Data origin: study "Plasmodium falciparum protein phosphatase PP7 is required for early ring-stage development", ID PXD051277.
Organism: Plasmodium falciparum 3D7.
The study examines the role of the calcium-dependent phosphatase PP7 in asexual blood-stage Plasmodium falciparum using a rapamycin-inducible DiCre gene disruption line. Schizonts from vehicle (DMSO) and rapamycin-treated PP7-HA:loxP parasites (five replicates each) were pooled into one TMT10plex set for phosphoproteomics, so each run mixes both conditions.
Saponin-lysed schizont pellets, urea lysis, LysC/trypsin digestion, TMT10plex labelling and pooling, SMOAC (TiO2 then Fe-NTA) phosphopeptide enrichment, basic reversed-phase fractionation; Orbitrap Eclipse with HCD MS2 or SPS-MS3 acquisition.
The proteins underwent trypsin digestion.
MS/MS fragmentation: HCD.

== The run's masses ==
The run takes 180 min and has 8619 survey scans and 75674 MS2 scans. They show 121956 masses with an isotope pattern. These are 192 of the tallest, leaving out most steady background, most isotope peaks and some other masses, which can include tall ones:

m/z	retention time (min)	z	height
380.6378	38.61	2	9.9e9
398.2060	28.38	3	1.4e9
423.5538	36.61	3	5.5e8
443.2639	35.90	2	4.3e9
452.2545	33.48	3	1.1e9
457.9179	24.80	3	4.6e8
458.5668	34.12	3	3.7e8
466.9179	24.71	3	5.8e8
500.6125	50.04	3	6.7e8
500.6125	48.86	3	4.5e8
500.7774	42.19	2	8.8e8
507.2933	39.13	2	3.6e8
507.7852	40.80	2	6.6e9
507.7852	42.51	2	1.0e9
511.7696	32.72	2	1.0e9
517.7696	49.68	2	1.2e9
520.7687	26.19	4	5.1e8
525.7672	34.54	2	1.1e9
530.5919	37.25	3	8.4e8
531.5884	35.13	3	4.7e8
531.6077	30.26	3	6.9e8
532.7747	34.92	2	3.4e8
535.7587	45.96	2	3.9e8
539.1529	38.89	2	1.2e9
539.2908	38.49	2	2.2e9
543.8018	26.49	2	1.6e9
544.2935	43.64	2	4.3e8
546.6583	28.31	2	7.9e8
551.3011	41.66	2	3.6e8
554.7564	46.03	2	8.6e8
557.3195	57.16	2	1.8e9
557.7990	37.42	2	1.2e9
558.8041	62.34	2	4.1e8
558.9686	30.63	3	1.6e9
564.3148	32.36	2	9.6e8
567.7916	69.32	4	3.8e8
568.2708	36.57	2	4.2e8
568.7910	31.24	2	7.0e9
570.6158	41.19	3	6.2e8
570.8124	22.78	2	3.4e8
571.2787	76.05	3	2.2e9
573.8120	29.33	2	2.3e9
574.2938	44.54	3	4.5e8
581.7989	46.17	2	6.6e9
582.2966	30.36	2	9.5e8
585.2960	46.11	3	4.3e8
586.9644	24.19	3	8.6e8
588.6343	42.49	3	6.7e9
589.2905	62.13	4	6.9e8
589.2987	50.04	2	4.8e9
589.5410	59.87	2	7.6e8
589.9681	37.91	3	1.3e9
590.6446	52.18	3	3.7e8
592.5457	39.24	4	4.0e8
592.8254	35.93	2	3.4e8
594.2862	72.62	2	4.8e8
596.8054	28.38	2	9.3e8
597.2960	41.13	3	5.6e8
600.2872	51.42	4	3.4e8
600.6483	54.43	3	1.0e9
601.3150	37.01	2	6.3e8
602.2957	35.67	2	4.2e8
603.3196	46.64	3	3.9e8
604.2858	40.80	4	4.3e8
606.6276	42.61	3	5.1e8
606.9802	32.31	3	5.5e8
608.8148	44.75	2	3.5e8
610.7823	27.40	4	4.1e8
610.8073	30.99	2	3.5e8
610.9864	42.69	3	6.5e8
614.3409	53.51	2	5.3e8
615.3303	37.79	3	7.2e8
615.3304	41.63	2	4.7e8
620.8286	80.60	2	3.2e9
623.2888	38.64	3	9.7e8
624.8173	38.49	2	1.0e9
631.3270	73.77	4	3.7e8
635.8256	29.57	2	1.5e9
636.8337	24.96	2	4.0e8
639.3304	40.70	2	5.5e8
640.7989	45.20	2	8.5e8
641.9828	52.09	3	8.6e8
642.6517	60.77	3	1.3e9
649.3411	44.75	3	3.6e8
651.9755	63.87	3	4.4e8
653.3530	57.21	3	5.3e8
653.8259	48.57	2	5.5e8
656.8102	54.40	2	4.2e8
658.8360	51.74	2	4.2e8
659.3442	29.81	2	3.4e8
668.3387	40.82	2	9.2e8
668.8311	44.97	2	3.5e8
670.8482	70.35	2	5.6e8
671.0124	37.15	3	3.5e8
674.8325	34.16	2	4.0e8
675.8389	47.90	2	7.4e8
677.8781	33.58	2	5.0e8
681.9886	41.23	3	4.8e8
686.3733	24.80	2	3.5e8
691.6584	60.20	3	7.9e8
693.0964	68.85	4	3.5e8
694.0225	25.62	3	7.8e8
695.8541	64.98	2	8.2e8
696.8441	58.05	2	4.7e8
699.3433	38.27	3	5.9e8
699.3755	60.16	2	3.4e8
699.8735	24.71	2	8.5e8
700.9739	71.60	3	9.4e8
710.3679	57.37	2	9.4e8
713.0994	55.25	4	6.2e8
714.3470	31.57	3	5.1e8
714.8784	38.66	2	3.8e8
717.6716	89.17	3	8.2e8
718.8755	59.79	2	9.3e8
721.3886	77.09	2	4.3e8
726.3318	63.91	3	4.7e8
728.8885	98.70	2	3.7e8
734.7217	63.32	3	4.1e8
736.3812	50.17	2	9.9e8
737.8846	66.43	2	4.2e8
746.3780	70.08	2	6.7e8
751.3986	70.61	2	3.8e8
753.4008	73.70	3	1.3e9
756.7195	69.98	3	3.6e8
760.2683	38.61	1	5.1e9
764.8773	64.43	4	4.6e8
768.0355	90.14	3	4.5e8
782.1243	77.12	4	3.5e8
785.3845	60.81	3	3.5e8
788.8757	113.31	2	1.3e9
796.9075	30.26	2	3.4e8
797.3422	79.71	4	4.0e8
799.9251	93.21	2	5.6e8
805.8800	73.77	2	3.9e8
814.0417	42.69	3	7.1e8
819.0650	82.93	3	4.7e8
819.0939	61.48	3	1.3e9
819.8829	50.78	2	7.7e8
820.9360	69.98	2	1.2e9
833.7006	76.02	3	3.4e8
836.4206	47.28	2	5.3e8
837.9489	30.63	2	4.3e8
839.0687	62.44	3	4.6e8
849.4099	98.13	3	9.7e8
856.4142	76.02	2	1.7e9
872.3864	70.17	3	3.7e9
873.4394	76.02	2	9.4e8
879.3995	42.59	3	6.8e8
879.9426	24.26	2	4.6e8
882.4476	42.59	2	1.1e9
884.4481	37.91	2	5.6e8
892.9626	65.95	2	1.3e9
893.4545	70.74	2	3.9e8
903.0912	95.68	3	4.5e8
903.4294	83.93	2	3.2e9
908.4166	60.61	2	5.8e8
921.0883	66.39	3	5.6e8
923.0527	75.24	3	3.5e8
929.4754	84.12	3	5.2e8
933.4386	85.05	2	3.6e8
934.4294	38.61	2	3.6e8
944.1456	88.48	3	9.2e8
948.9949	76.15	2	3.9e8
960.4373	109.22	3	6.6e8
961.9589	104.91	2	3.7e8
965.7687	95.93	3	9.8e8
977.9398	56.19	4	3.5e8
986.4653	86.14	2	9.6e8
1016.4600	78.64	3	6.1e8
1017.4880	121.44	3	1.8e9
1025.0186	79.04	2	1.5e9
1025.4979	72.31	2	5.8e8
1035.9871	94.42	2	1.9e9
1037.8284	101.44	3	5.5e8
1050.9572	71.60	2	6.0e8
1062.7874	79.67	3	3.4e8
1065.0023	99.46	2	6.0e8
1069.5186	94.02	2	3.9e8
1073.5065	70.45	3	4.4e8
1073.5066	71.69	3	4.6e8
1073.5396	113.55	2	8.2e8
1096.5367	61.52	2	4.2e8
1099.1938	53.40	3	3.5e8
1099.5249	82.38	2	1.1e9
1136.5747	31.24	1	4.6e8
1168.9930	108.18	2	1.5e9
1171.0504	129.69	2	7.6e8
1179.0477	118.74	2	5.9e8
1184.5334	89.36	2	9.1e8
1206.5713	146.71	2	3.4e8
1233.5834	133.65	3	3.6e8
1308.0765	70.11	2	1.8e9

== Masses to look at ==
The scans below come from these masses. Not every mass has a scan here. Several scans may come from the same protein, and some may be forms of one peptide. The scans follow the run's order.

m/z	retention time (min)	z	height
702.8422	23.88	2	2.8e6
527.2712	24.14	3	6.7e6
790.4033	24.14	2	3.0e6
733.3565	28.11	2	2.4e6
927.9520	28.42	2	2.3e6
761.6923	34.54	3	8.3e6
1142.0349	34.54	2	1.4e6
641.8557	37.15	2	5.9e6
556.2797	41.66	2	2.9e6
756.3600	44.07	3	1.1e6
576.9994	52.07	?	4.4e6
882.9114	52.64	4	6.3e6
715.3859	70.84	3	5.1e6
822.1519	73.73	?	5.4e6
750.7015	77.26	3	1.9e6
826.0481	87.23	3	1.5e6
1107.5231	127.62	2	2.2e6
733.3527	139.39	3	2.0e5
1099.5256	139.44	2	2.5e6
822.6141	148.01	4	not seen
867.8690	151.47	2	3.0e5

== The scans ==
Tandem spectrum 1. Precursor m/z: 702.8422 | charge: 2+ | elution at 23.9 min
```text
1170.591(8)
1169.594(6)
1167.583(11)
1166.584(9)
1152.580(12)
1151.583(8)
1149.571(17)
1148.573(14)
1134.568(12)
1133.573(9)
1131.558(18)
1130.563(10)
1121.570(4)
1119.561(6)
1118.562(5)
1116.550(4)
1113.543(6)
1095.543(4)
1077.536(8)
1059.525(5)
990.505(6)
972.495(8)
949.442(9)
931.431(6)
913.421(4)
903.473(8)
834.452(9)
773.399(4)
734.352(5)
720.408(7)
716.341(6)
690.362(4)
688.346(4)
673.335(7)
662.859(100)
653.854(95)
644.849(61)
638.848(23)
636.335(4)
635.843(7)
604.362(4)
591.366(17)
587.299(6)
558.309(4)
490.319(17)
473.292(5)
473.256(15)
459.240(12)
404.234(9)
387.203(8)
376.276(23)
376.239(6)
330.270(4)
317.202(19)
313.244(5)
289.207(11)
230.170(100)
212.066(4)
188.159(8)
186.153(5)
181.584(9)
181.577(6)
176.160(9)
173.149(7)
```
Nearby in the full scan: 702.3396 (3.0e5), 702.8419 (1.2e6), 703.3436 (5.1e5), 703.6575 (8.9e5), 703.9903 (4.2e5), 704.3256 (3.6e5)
Ranked matches:
1) [+229.1629]-SSS[+79.9663]NETNK[+229.1629] (very strong)
What each peak is: [(230.17, "cleaved tag"), (289.21, "a1"), (317.20, "b1"), (376.24, "a2"), (376.28, "y1"), (404.23, "b2"), (473.26, "b3-H3PO4"), (473.29, "y2-NH3"), (490.32, "y2"), (587.30, "b4-H3PO4"), (591.37, "y3"), (653.85, "precursor-H3PO4++"), (716.34, "b5-H3PO4"), (720.41, "y4"), (834.45, "y5"), (903.47, "y6-H3PO4"), (931.43, "b7-H3PO4"), (990.51, "y7-H3PO4")]

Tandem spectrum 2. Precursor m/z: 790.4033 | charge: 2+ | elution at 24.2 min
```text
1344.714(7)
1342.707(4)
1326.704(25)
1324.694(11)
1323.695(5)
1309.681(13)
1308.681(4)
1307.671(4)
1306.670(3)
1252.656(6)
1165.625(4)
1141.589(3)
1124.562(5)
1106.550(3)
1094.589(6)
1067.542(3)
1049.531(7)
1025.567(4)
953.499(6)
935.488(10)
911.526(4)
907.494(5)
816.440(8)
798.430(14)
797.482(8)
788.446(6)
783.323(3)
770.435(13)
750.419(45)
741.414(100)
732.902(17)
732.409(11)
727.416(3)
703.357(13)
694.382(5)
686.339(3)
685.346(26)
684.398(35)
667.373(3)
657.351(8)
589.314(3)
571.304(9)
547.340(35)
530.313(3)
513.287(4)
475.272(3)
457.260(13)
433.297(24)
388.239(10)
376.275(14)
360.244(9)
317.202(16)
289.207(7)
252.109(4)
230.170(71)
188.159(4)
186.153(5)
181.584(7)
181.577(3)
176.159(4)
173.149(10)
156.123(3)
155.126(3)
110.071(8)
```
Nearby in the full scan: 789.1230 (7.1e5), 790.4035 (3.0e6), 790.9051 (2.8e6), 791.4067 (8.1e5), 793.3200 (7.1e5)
Ranked matches:
1) [+229.1629]-SAS[+79.9663]NNIHNGK[+229.1629] (very strong)
What each peak is: [(110.07, "immonium H"), (230.17, "cleaved tag"), (252.11, "HN internal"), (289.21, "a1"), (317.20, "b1"), (360.24, "a2"), (376.28, "y1"), (388.24, "b2"), (433.30, "y2"), (457.26, "b3-H3PO4"), (513.29, "y7++"), (530.31, "y3-NH3"), (547.34, "y3"), (571.30, "b4-H3PO4"), (667.37, "y4-NH3"), (684.40, "y4"), (685.35, "b5-H3PO4"), (741.41, "precursor-H3PO4++"), (783.32, "b5"), (797.48, "y5"), (798.43, "b6-H3PO4"), (911.53, "y6"), (935.49, "b7-H3PO4"), (1025.57, "y7"), (1049.53, "b8-H3PO4"), (1094.59, "y8-H3PO4"), (1106.55, "b9-H3PO4"), (1165.63, "y9-H3PO4")]

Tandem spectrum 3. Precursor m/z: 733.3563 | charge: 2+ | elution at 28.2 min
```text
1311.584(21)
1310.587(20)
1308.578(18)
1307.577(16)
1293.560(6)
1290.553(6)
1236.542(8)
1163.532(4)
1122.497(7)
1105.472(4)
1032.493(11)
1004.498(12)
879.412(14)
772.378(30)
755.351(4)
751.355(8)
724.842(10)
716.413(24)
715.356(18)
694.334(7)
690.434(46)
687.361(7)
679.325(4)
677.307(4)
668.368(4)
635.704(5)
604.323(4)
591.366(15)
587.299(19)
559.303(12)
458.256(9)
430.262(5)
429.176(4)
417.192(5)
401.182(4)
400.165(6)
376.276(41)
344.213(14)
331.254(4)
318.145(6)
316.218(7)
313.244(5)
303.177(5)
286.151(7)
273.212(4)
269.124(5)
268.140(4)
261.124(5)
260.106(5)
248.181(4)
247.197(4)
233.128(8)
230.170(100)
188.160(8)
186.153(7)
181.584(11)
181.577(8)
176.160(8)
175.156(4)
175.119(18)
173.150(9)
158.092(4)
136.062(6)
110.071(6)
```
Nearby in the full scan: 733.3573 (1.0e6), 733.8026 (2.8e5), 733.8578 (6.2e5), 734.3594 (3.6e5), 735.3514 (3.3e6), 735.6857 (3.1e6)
Ranked matches:
1) [+229.1629]-NNEQGPYMQR (very strong)
What each peak is: [(158.09, "y1-NH3"), (175.12, "y1"), (230.17, "cleaved tag"), (286.15, "y2-NH3"), (303.18, "y2"), (316.22, "a1"), (318.15, "GPY internal"), (344.21, "b1"), (417.19, "y3-NH3"), (429.18, "NEQG internal"), (430.26, "a2"), (458.26, "b2"), (559.30, "a3"), (587.30, "b3"), (677.31, "y5-NH3"), (687.36, "a4"), (694.33, "y5"), (715.36, "b4"), (724.84, "precursor-NH3++"), (751.36, "y6"), (755.35, "b5-NH3"), (772.38, "b5"), (879.41, "y7"), (1004.50, "a7"), (1032.49, "b7"), (1105.47, "y9-NH3"), (1122.50, "y9"), (1163.53, "b8")]

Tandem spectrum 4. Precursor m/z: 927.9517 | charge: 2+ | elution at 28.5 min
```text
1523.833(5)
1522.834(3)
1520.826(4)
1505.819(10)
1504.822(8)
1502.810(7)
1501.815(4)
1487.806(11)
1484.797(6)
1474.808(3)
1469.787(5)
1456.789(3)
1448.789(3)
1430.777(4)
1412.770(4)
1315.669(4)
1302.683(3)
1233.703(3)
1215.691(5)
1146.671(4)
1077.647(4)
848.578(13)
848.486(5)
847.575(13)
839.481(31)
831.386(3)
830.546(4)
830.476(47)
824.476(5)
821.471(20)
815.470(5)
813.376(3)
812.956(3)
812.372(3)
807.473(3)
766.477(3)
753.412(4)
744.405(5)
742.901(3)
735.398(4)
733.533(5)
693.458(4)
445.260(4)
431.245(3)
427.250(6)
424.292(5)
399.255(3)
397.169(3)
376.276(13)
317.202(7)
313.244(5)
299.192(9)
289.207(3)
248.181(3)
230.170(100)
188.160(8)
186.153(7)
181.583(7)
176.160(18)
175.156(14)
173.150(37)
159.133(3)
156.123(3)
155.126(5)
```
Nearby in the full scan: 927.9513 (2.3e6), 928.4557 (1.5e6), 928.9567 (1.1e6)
Ranked matches:
1) [+229.1629]-SQS[+79.9663]S[+79.9663]NDNK[+229.1629]K[+229.1629] (moderate)
2) [+229.1629]-S[+79.9663]QS[+79.9663]SNDNK[+229.1629]K[+229.1629] (very weak)
3) [+229.1629]-S[+79.9663]QSS[+79.9663]NDNK[+229.1629]K[+229.1629] (very weak)
What each peak is for the leading candidate: [(230.17, "cleaved tag"), (289.21, "a1"), (317.20, "b1"), (376.28, "y1"), (427.25, "b2-H2O"), (445.26, "b2"), (733.53, "y2"), (830.55, "y3-NH3"), (847.58, "y3"), (848.58, "y3 13C")]

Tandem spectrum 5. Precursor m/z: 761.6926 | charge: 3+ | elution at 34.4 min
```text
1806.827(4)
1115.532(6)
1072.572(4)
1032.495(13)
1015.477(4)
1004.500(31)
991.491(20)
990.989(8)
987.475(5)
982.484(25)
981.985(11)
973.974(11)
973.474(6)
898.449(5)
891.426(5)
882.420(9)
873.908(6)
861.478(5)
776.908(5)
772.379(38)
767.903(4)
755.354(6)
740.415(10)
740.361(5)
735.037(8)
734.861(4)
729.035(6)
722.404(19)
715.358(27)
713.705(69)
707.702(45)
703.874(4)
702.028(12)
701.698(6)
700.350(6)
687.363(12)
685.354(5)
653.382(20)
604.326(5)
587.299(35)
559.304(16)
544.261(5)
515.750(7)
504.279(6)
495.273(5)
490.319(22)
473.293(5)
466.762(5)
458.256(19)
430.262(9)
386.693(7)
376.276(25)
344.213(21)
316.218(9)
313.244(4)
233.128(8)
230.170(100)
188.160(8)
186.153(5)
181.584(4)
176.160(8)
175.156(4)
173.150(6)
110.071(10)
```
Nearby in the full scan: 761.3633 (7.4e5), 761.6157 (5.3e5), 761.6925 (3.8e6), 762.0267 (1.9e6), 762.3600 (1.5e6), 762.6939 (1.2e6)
Against scan 3, the neutral mass is about 817.36 Da heavier. Recurring here: scan 3's b1, b2, b3, b4, b5 and b7.
Ranked matches:
1) [+229.1629]-NNEQGPYM[+15.9949]QRS[+79.9663]YNK[+229.1629] (strong)
What each peak is: [(230.17, "cleaved tag"), (316.22, "a1"), (344.21, "b1"), (376.28, "y1"), (430.26, "a2"), (458.26, "b2"), (473.29, "y2-NH3"), (490.32, "y2"), (544.26, "y6-NH3++"), (559.30, "a3"), (587.30, "b3"), (653.38, "y3"), (687.36, "a4"), (715.36, "b4"), (722.40, "y4-H3PO4"), (729.04, "precursor-H3PO4+++"), (740.36, "precursor-CH4SO+++"), (755.35, "b5-NH3"), (772.38, "b5"), (1004.50, "a7"), (1015.48, "b7-NH3"), (1032.50, "b7"), (1115.53, "b8-CH4SO")]

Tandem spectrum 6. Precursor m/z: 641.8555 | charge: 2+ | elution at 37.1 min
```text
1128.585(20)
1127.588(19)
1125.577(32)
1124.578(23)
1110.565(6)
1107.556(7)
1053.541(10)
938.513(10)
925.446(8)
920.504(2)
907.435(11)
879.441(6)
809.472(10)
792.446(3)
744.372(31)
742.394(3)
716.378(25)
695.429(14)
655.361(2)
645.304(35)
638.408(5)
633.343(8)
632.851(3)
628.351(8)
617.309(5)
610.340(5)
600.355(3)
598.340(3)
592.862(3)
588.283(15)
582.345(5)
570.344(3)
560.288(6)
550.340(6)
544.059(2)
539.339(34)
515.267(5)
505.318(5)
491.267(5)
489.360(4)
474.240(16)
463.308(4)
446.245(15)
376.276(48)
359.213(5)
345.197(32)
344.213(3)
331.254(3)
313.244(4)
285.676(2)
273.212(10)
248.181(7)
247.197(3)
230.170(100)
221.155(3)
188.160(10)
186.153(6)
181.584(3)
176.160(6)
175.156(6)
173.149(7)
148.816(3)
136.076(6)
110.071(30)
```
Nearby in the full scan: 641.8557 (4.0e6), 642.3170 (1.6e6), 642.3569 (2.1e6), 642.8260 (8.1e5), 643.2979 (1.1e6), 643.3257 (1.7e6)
Ranked matches:
1) [+229.1629]-DENGVYK[+229.1629] (very strong)
What each peak is: [(136.08, "immonium Y"), (230.17, "cleaved tag"), (345.20, "b1"), (376.28, "y1"), (446.25, "a2"), (474.24, "b2"), (539.34, "y2"), (560.29, "a3"), (588.28, "b3"), (617.31, "a4"), (632.85, "precursor-H2O++"), (633.34, "precursor-NH3++"), (638.41, "y3"), (645.30, "b4"), (695.43, "y4"), (716.38, "a5"), (744.37, "b5"), (792.45, "y5-NH3"), (809.47, "y5"), (879.44, "a6"), (907.44, "b6"), (920.50, "y6-H2O"), (938.51, "y6")]

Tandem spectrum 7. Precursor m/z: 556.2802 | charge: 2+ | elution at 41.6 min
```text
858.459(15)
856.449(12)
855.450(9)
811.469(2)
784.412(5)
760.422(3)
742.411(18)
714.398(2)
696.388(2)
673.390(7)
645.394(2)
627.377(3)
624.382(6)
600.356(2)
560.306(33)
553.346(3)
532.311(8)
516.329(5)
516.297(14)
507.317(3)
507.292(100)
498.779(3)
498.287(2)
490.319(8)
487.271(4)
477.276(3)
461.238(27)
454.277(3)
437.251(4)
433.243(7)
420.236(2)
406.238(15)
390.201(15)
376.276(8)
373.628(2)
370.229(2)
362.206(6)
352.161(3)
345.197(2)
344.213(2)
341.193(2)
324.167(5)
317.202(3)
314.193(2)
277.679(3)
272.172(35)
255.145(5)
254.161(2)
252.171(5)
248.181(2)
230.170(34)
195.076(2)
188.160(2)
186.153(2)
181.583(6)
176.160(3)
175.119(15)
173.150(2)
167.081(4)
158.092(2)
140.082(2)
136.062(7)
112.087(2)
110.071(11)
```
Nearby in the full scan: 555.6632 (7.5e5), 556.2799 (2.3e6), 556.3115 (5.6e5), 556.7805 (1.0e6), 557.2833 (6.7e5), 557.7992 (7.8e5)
Ranked matches:
1) [+229.1629]-C[+57.0215]AVIS[+79.9663]PR (very strong)
What each peak is: [(112.09, "immonium R-NH3"), (158.09, "y1-NH3"), (175.12, "y1"), (230.17, "cleaved tag"), (254.16, "y2-H2O"), (255.15, "y2-NH3"), (272.17, "y2"), (341.19, "y3-H3PO4"), (362.21, "a1"), (390.20, "b1"), (433.24, "a2"), (454.28, "y4-H3PO4"), (461.24, "b2"), (507.29, "precursor-H3PO4++"), (532.31, "a3"), (553.35, "y5-H3PO4"), (560.31, "b3"), (624.38, "y6-H3PO4"), (645.39, "a4"), (673.39, "b4"), (742.41, "b5-H3PO4")]

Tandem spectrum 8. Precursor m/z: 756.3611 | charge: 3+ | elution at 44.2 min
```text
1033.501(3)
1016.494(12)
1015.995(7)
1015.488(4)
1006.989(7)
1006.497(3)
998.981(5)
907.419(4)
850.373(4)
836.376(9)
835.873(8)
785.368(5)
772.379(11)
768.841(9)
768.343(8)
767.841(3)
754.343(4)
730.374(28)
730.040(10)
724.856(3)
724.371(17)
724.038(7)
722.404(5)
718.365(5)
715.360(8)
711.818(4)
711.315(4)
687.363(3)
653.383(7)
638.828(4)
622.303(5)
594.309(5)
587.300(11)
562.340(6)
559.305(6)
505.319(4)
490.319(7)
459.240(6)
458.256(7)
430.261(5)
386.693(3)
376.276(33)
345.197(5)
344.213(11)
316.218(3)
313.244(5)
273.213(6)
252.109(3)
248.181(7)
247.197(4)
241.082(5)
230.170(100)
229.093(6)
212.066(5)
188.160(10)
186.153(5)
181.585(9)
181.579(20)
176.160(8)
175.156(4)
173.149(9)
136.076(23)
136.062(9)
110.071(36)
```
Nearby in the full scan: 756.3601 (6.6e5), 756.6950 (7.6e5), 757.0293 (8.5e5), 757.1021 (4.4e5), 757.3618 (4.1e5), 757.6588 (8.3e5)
Against scan 5, the neutral mass is about 15.99 Da lighter. Shared peaks include scan 5's b1, b2, b3, b4, b5, y1, y2 and y3.
Ranked matches:
1) [+229.1629]-NNEQGPYMQRS[+79.9663]YNK[+229.1629] (strong)
2) [+229.1629]-NNEQGPY[+79.9663]MQRSYNK[+229.1629] (very weak)
What each peak is for the leading candidate: [(136.08, "immonium Y"), (230.17, "cleaved tag"), (316.22, "a1"), (344.21, "b1"), (376.28, "y1"), (430.26, "a2"), (458.26, "b2"), (490.32, "y2"), (559.31, "a3"), (587.30, "b3"), (653.38, "y3"), (687.36, "a4"), (715.36, "b4"), (722.40, "y4-H3PO4"), (768.34, "y10-NH3++"), (768.84, "y10-NH3++ 13C"), (772.38, "b5")]

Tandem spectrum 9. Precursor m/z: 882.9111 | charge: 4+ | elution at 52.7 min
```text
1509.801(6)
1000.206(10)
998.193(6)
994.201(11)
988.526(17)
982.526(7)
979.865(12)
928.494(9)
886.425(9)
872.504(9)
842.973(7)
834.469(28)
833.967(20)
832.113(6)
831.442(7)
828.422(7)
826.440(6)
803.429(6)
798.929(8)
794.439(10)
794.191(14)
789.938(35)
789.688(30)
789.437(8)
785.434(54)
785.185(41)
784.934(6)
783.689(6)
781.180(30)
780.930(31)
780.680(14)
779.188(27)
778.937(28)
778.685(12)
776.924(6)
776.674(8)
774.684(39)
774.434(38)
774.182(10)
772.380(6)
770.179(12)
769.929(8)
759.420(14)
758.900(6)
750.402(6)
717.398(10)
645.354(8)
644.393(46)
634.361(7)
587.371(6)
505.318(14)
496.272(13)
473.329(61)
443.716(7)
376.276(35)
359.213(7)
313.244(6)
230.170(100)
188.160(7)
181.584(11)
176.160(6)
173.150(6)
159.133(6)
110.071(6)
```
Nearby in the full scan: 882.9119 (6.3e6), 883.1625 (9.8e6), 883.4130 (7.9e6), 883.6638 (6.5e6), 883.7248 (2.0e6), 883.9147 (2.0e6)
Ranked matches: no confident match

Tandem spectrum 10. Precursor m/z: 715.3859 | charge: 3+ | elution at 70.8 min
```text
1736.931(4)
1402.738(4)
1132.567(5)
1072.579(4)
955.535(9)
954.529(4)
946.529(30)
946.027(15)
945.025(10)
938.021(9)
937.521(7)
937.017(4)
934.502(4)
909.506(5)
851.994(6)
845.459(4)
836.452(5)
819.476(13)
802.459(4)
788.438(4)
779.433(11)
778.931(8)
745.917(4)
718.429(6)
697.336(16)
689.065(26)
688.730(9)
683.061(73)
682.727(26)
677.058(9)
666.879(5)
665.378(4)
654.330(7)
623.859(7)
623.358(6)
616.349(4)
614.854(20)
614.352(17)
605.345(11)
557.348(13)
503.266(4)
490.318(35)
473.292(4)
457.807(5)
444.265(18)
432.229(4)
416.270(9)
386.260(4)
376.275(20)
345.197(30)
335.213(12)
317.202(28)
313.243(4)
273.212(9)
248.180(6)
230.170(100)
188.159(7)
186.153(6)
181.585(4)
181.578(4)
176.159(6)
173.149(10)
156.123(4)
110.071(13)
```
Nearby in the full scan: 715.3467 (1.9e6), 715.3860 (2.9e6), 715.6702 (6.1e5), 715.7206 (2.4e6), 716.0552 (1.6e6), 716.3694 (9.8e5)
Ranked matches:
1) [+229.1629]-DVIK[+229.1629]S[+79.9663]EDTLDNK[+229.1629] (very strong)
What each peak is: [(230.17, "cleaved tag"), (317.20, "a1"), (345.20, "b1"), (376.28, "y1"), (416.27, "a2"), (444.27, "b2"), (457.81, "b4++"), (473.29, "y2-NH3"), (490.32, "y2"), (557.35, "b3"), (605.35, "y3"), (614.35, "b7-H3PO4++"), (614.85, "b7-H3PO4++ 13C"), (654.33, "b7-H2O++"), (682.73, "precursor-H3PO4+++"), (718.43, "y4"), (778.93, "b10-H3PO4++"), (779.43, "b10-H3PO4++ 13C"), (819.48, "y5"), (934.50, "y6"), (1072.58, "precursor++"), (1132.57, "y8-H3PO4")]

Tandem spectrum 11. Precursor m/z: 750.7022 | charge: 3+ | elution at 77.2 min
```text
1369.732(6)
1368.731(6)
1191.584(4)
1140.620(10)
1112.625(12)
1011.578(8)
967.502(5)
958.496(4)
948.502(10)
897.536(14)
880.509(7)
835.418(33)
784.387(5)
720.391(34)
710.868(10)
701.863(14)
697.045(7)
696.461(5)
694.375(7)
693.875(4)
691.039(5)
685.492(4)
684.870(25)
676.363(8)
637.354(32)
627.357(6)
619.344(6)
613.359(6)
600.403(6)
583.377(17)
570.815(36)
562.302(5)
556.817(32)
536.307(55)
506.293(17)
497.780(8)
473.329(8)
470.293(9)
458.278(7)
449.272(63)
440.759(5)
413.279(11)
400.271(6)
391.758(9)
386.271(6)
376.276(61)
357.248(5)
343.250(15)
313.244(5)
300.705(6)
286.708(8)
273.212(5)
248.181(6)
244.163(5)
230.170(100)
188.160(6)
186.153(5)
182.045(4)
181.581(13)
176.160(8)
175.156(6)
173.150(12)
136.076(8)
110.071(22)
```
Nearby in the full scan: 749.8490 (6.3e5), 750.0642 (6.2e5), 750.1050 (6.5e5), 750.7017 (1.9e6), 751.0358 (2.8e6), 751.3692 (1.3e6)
Ranked matches:
1) [+229.1629]-RTLIS[+79.9663]DNELDM[+15.9949]TC[+57.0215]K[+229.1629] (very strong)
What each peak is: [(230.17, "cleaved tag"), (244.16, "b2++"), (300.71, "b3++"), (357.25, "b4++"), (376.28, "y1"), (386.27, "b1"), (391.76, "b5-H3PO4++"), (449.27, "b6-H3PO4++"), (470.29, "b2-NH3"), (506.29, "b7-H3PO4++"), (536.31, "y2"), (570.82, "b8-H3PO4++"), (583.38, "b3-NH3"), (600.40, "b3"), (619.34, "y3-H2O"), (627.36, "b9-H3PO4++"), (637.35, "y3"), (684.87, "b10-H3PO4++"), (696.46, "b4-NH3"), (720.39, "y4-CH4SO"), (784.39, "y4"), (835.42, "y5-CH4SO"), (897.54, "b6-H3PO4"), (948.50, "y6-CH4SO"), (1011.58, "b7-H3PO4"), (1140.62, "b8-H3PO4"), (1191.58, "y8-CH4SO"), (1368.73, "b10-H3PO4"), (1369.73, "b10-H3PO4 13C")]

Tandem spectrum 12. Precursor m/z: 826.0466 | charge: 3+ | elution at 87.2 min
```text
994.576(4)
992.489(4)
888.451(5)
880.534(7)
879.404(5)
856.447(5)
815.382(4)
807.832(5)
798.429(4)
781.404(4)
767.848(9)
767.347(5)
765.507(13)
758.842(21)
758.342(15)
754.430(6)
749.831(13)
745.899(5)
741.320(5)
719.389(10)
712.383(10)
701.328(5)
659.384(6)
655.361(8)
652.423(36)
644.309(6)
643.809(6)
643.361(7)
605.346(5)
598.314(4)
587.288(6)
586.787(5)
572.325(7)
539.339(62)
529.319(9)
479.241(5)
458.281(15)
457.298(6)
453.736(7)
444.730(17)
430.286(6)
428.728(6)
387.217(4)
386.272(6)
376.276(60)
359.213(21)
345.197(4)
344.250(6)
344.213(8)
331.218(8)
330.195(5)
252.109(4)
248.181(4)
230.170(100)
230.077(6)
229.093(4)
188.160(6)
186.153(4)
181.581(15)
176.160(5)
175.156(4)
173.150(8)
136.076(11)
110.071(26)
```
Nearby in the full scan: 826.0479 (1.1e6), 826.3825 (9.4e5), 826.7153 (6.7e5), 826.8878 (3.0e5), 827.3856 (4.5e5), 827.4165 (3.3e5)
Ranked matches:
1) [+229.1629]-RFGS[+79.9663]NDS[+79.9663]TNNNDIIYK[+229.1629] (weak)
2) [+229.1629]-RFGS[+79.9663]NDST[+79.9663]NNNDIIYK[+229.1629] (weak)
What each peak is for the leading candidate: [(136.08, "immonium Y"), (230.17, "cleaved tag"), (330.20, "b4-H3PO4++"), (376.28, "y1"), (386.27, "b1"), (387.22, "b5-H3PO4++"), (444.73, "b6-H3PO4++"), (539.34, "y2"), (652.42, "y3"), (659.38, "b4-H3PO4"), (765.51, "y4"), (880.53, "y5"), (888.45, "b6-H3PO4"), (994.58, "y6")]

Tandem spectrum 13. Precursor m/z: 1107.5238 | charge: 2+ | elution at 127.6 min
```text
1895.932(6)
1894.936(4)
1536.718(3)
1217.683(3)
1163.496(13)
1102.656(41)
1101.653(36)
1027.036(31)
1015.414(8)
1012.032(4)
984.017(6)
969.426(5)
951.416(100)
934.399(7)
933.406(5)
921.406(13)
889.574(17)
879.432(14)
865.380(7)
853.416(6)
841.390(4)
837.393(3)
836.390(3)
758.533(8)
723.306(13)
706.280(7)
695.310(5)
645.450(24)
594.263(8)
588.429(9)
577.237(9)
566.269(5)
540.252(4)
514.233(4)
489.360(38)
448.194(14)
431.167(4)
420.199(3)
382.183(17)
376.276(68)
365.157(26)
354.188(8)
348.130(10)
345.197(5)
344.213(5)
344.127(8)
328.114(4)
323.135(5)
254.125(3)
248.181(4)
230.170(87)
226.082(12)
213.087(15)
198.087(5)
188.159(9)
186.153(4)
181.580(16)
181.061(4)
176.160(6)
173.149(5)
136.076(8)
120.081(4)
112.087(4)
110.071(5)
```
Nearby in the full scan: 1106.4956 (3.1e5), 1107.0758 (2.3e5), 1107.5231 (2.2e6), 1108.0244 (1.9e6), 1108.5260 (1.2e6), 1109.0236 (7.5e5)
Ranked matches:
1) [+42.0106]-S[+79.9663]NRM[+15.9949]EELDPDMLGVLK[+229.1629] (very strong)
What each peak is: [(112.09, "immonium R-NH3"), (226.08, "b2-H3PO4"), (230.17, "cleaved tag"), (328.11, "DPD internal"), (344.13, "PDM internal"), (376.28, "y1"), (382.18, "b3-H3PO4"), (489.36, "y2"), (514.23, "PDMLG internal"), (588.43, "y3"), (645.45, "y4"), (758.53, "y5"), (889.57, "y6"), (1015.41, "b8-H3PO4"), (1101.65, "y8"), (1102.66, "y8 13C")]

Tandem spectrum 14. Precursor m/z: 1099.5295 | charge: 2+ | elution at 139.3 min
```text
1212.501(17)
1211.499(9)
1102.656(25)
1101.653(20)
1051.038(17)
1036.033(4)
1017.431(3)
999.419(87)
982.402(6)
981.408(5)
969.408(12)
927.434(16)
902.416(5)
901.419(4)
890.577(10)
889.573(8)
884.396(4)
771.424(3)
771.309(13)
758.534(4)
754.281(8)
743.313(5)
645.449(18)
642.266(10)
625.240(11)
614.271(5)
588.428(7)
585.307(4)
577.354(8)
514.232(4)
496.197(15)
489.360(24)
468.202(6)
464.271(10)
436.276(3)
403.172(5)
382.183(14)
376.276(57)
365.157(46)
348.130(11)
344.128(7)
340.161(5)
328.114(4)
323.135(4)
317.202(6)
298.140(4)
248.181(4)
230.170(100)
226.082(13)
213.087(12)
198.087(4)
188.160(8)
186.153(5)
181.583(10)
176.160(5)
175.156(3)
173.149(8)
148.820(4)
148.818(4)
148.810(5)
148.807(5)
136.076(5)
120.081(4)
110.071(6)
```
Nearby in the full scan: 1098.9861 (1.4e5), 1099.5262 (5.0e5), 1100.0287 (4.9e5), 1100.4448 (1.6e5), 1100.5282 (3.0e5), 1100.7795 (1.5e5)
Relative to scan 13, this peptide measures about 15.99 Da lighter. Shared peaks include scan 13's y1, y2, y3, y4, y5, y6 and y8.
Ranked matches:
1) [+42.0106]-S[+79.9663]NRMEELDPDMLGVLK[+229.1629] (very strong)
What each peak is: [(226.08, "b2-H3PO4"), (230.17, "cleaved tag"), (328.11, "DPD internal"), (344.13, "PDM internal"), (376.28, "y1"), (382.18, "b3-H3PO4"), (489.36, "y2"), (514.23, "PDMLG internal"), (588.43, "y3"), (642.27, "b5-H3PO4"), (645.45, "y4"), (758.53, "y5"), (771.31, "b6-H3PO4"), (884.40, "b7-H3PO4"), (889.57, "y6"), (999.42, "b8-H3PO4"), (1101.65, "y8"), (1102.66, "y8 13C"), (1211.50, "b10-H3PO4")]

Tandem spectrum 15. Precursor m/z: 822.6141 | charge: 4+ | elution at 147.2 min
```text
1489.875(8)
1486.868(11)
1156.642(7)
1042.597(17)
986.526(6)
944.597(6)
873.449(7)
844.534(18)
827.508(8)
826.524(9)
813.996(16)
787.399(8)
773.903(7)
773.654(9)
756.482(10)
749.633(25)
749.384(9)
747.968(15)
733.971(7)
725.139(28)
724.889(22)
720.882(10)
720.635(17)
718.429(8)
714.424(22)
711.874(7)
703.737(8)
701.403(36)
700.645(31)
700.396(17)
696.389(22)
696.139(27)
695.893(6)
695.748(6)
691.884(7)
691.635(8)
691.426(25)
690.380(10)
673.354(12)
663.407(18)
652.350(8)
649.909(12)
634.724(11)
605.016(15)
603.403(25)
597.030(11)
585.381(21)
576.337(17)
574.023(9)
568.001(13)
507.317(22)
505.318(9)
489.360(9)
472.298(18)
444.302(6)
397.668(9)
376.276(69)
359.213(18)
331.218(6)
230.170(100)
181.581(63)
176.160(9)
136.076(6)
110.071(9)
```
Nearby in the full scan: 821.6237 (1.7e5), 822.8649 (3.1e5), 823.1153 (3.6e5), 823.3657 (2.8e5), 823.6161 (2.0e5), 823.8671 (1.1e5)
Ranked matches: none found

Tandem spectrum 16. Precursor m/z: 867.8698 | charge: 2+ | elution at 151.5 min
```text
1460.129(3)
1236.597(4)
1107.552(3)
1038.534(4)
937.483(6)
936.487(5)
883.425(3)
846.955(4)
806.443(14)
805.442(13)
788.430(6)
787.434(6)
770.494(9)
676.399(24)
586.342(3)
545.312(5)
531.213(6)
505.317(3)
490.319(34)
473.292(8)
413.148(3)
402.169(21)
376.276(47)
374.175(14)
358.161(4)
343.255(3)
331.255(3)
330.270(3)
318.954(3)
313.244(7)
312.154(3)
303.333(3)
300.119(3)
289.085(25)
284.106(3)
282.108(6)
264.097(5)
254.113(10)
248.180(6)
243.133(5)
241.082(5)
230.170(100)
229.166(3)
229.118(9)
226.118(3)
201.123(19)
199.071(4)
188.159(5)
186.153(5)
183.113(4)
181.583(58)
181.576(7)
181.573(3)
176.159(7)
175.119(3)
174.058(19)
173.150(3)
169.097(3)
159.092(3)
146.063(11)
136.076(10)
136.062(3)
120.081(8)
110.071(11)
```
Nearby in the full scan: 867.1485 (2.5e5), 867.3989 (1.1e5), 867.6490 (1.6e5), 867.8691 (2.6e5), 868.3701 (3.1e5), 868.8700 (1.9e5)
Ranked matches:
1) [+42.0106]-MDLES[+79.9663]TMEWNK[+229.1629] (moderate)
2) [+42.0106]-MDLEST[+79.9663]MEWNK[+229.1629] (very weak)
What each peak is for the leading candidate: [(146.06, "a1"), (159.09, "immonium W"), (174.06, "b1"), (230.17, "cleaved tag"), (289.09, "b2"), (358.16, "DLE internal"), (374.18, "a3"), (376.28, "y1"), (402.17, "b3"), (473.29, "y2-NH3"), (490.32, "y2"), (531.21, "b4"), (676.40, "y3"), (787.43, "y4-H2O"), (805.44, "y4"), (936.49, "y5")]

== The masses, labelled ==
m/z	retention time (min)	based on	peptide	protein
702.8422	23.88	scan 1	[+229.1629]-SSS[+79.9663]NETNK[+229.1629]	RNA-binding protein, putative (C0H5J5)
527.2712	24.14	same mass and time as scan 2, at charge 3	[+229.1629]-SAS[+79.9663]NNIHNGK[+229.1629]	Uncharacterized protein (Q8I1T6)
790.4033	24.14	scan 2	[+229.1629]-SAS[+79.9663]NNIHNGK[+229.1629]	Uncharacterized protein (Q8I1T6)
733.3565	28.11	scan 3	[+229.1629]-NNEQGPYMQR	RNA-binding protein, putative (C0H5J5)
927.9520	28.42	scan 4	[+229.1629]-SQS[+79.9663]S[+79.9663]NDNK[+229.1629]K[+229.1629] (site uncertain)	RNA-binding protein, putative (C0H5J5)
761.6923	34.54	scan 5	[+229.1629]-NNEQGPYM[+15.9949]QRS[+79.9663]YNK[+229.1629]	RNA-binding protein, putative (C0H5J5)
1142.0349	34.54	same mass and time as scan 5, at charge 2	[+229.1629]-NNEQGPYM[+15.9949]QRS[+79.9663]YNK[+229.1629]	RNA-binding protein, putative (C0H5J5)
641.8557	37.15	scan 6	[+229.1629]-DENGVYK[+229.1629]	Translocation protein SEC62 (Q8IL86)
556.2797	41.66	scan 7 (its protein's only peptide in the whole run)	[+229.1629]-C[+57.0215]AVIS[+79.9663]PR	40S ribosomal protein S15A, putative (O77395) (rests on one peptide)
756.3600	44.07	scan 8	[+229.1629]-NNEQGPYMQRS[+79.9663]YNK[+229.1629] (site uncertain)	RNA-binding protein, putative (C0H5J5)
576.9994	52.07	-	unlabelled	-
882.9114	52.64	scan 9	unlabelled	-
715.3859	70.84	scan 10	[+229.1629]-DVIK[+229.1629]S[+79.9663]EDTLDNK[+229.1629]	Uncharacterized protein (Q8I1T6)
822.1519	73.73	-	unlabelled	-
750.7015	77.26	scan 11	[+229.1629]-RTLIS[+79.9663]DNELDM[+15.9949]TC[+57.0215]K[+229.1629]	Uncharacterized protein (Q8I1T6)
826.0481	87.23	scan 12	[+229.1629]-RFGS[+79.9663]NDS[+79.9663]TNNNDIIYK[+229.1629] (site uncertain)	Uncharacterized protein (Q8I1T6)
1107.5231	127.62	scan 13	[+42.0106]-S[+79.9663]NRM[+15.9949]EELDPDMLGVLK[+229.1629]	Translocation protein SEC62 (Q8IL86)
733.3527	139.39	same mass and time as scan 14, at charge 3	[+42.0106]-S[+79.9663]NRMEELDPDMLGVLK[+229.1629]	Translocation protein SEC62 (Q8IL86)
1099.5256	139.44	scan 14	[+42.0106]-S[+79.9663]NRMEELDPDMLGVLK[+229.1629]	Translocation protein SEC62 (Q8IL86)
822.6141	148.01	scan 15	unlabelled	-
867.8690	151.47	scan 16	[+42.0106]-MDLES[+79.9663]TMEWNK[+229.1629] (site uncertain)	RNA-binding protein, putative (C0H5J5)

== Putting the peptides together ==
- Scans 1, 3, 4, 5, 8 and 16: 5 peptides of RNA-binding protein, putative (PF3D7_1360900.1, C0H5J5). These scans cover residues 1-11, 107-115, 193-200 and 368-381 of its 389 residues.
- Scans 2, 10, 11 and 12: 4 peptides of Uncharacterized protein (PF3D7_0415200, Q8I1T6). These scans cover residues 515-524, 540-553, 927-938 and 1828-1843 of its 2212 residues.
- Scans 6, 13 and 14: 2 peptides of Translocation protein SEC62 (PF3D7_1438100, Q8IL86). These scans cover residues 2-17 and 103-109 of its 377 residues.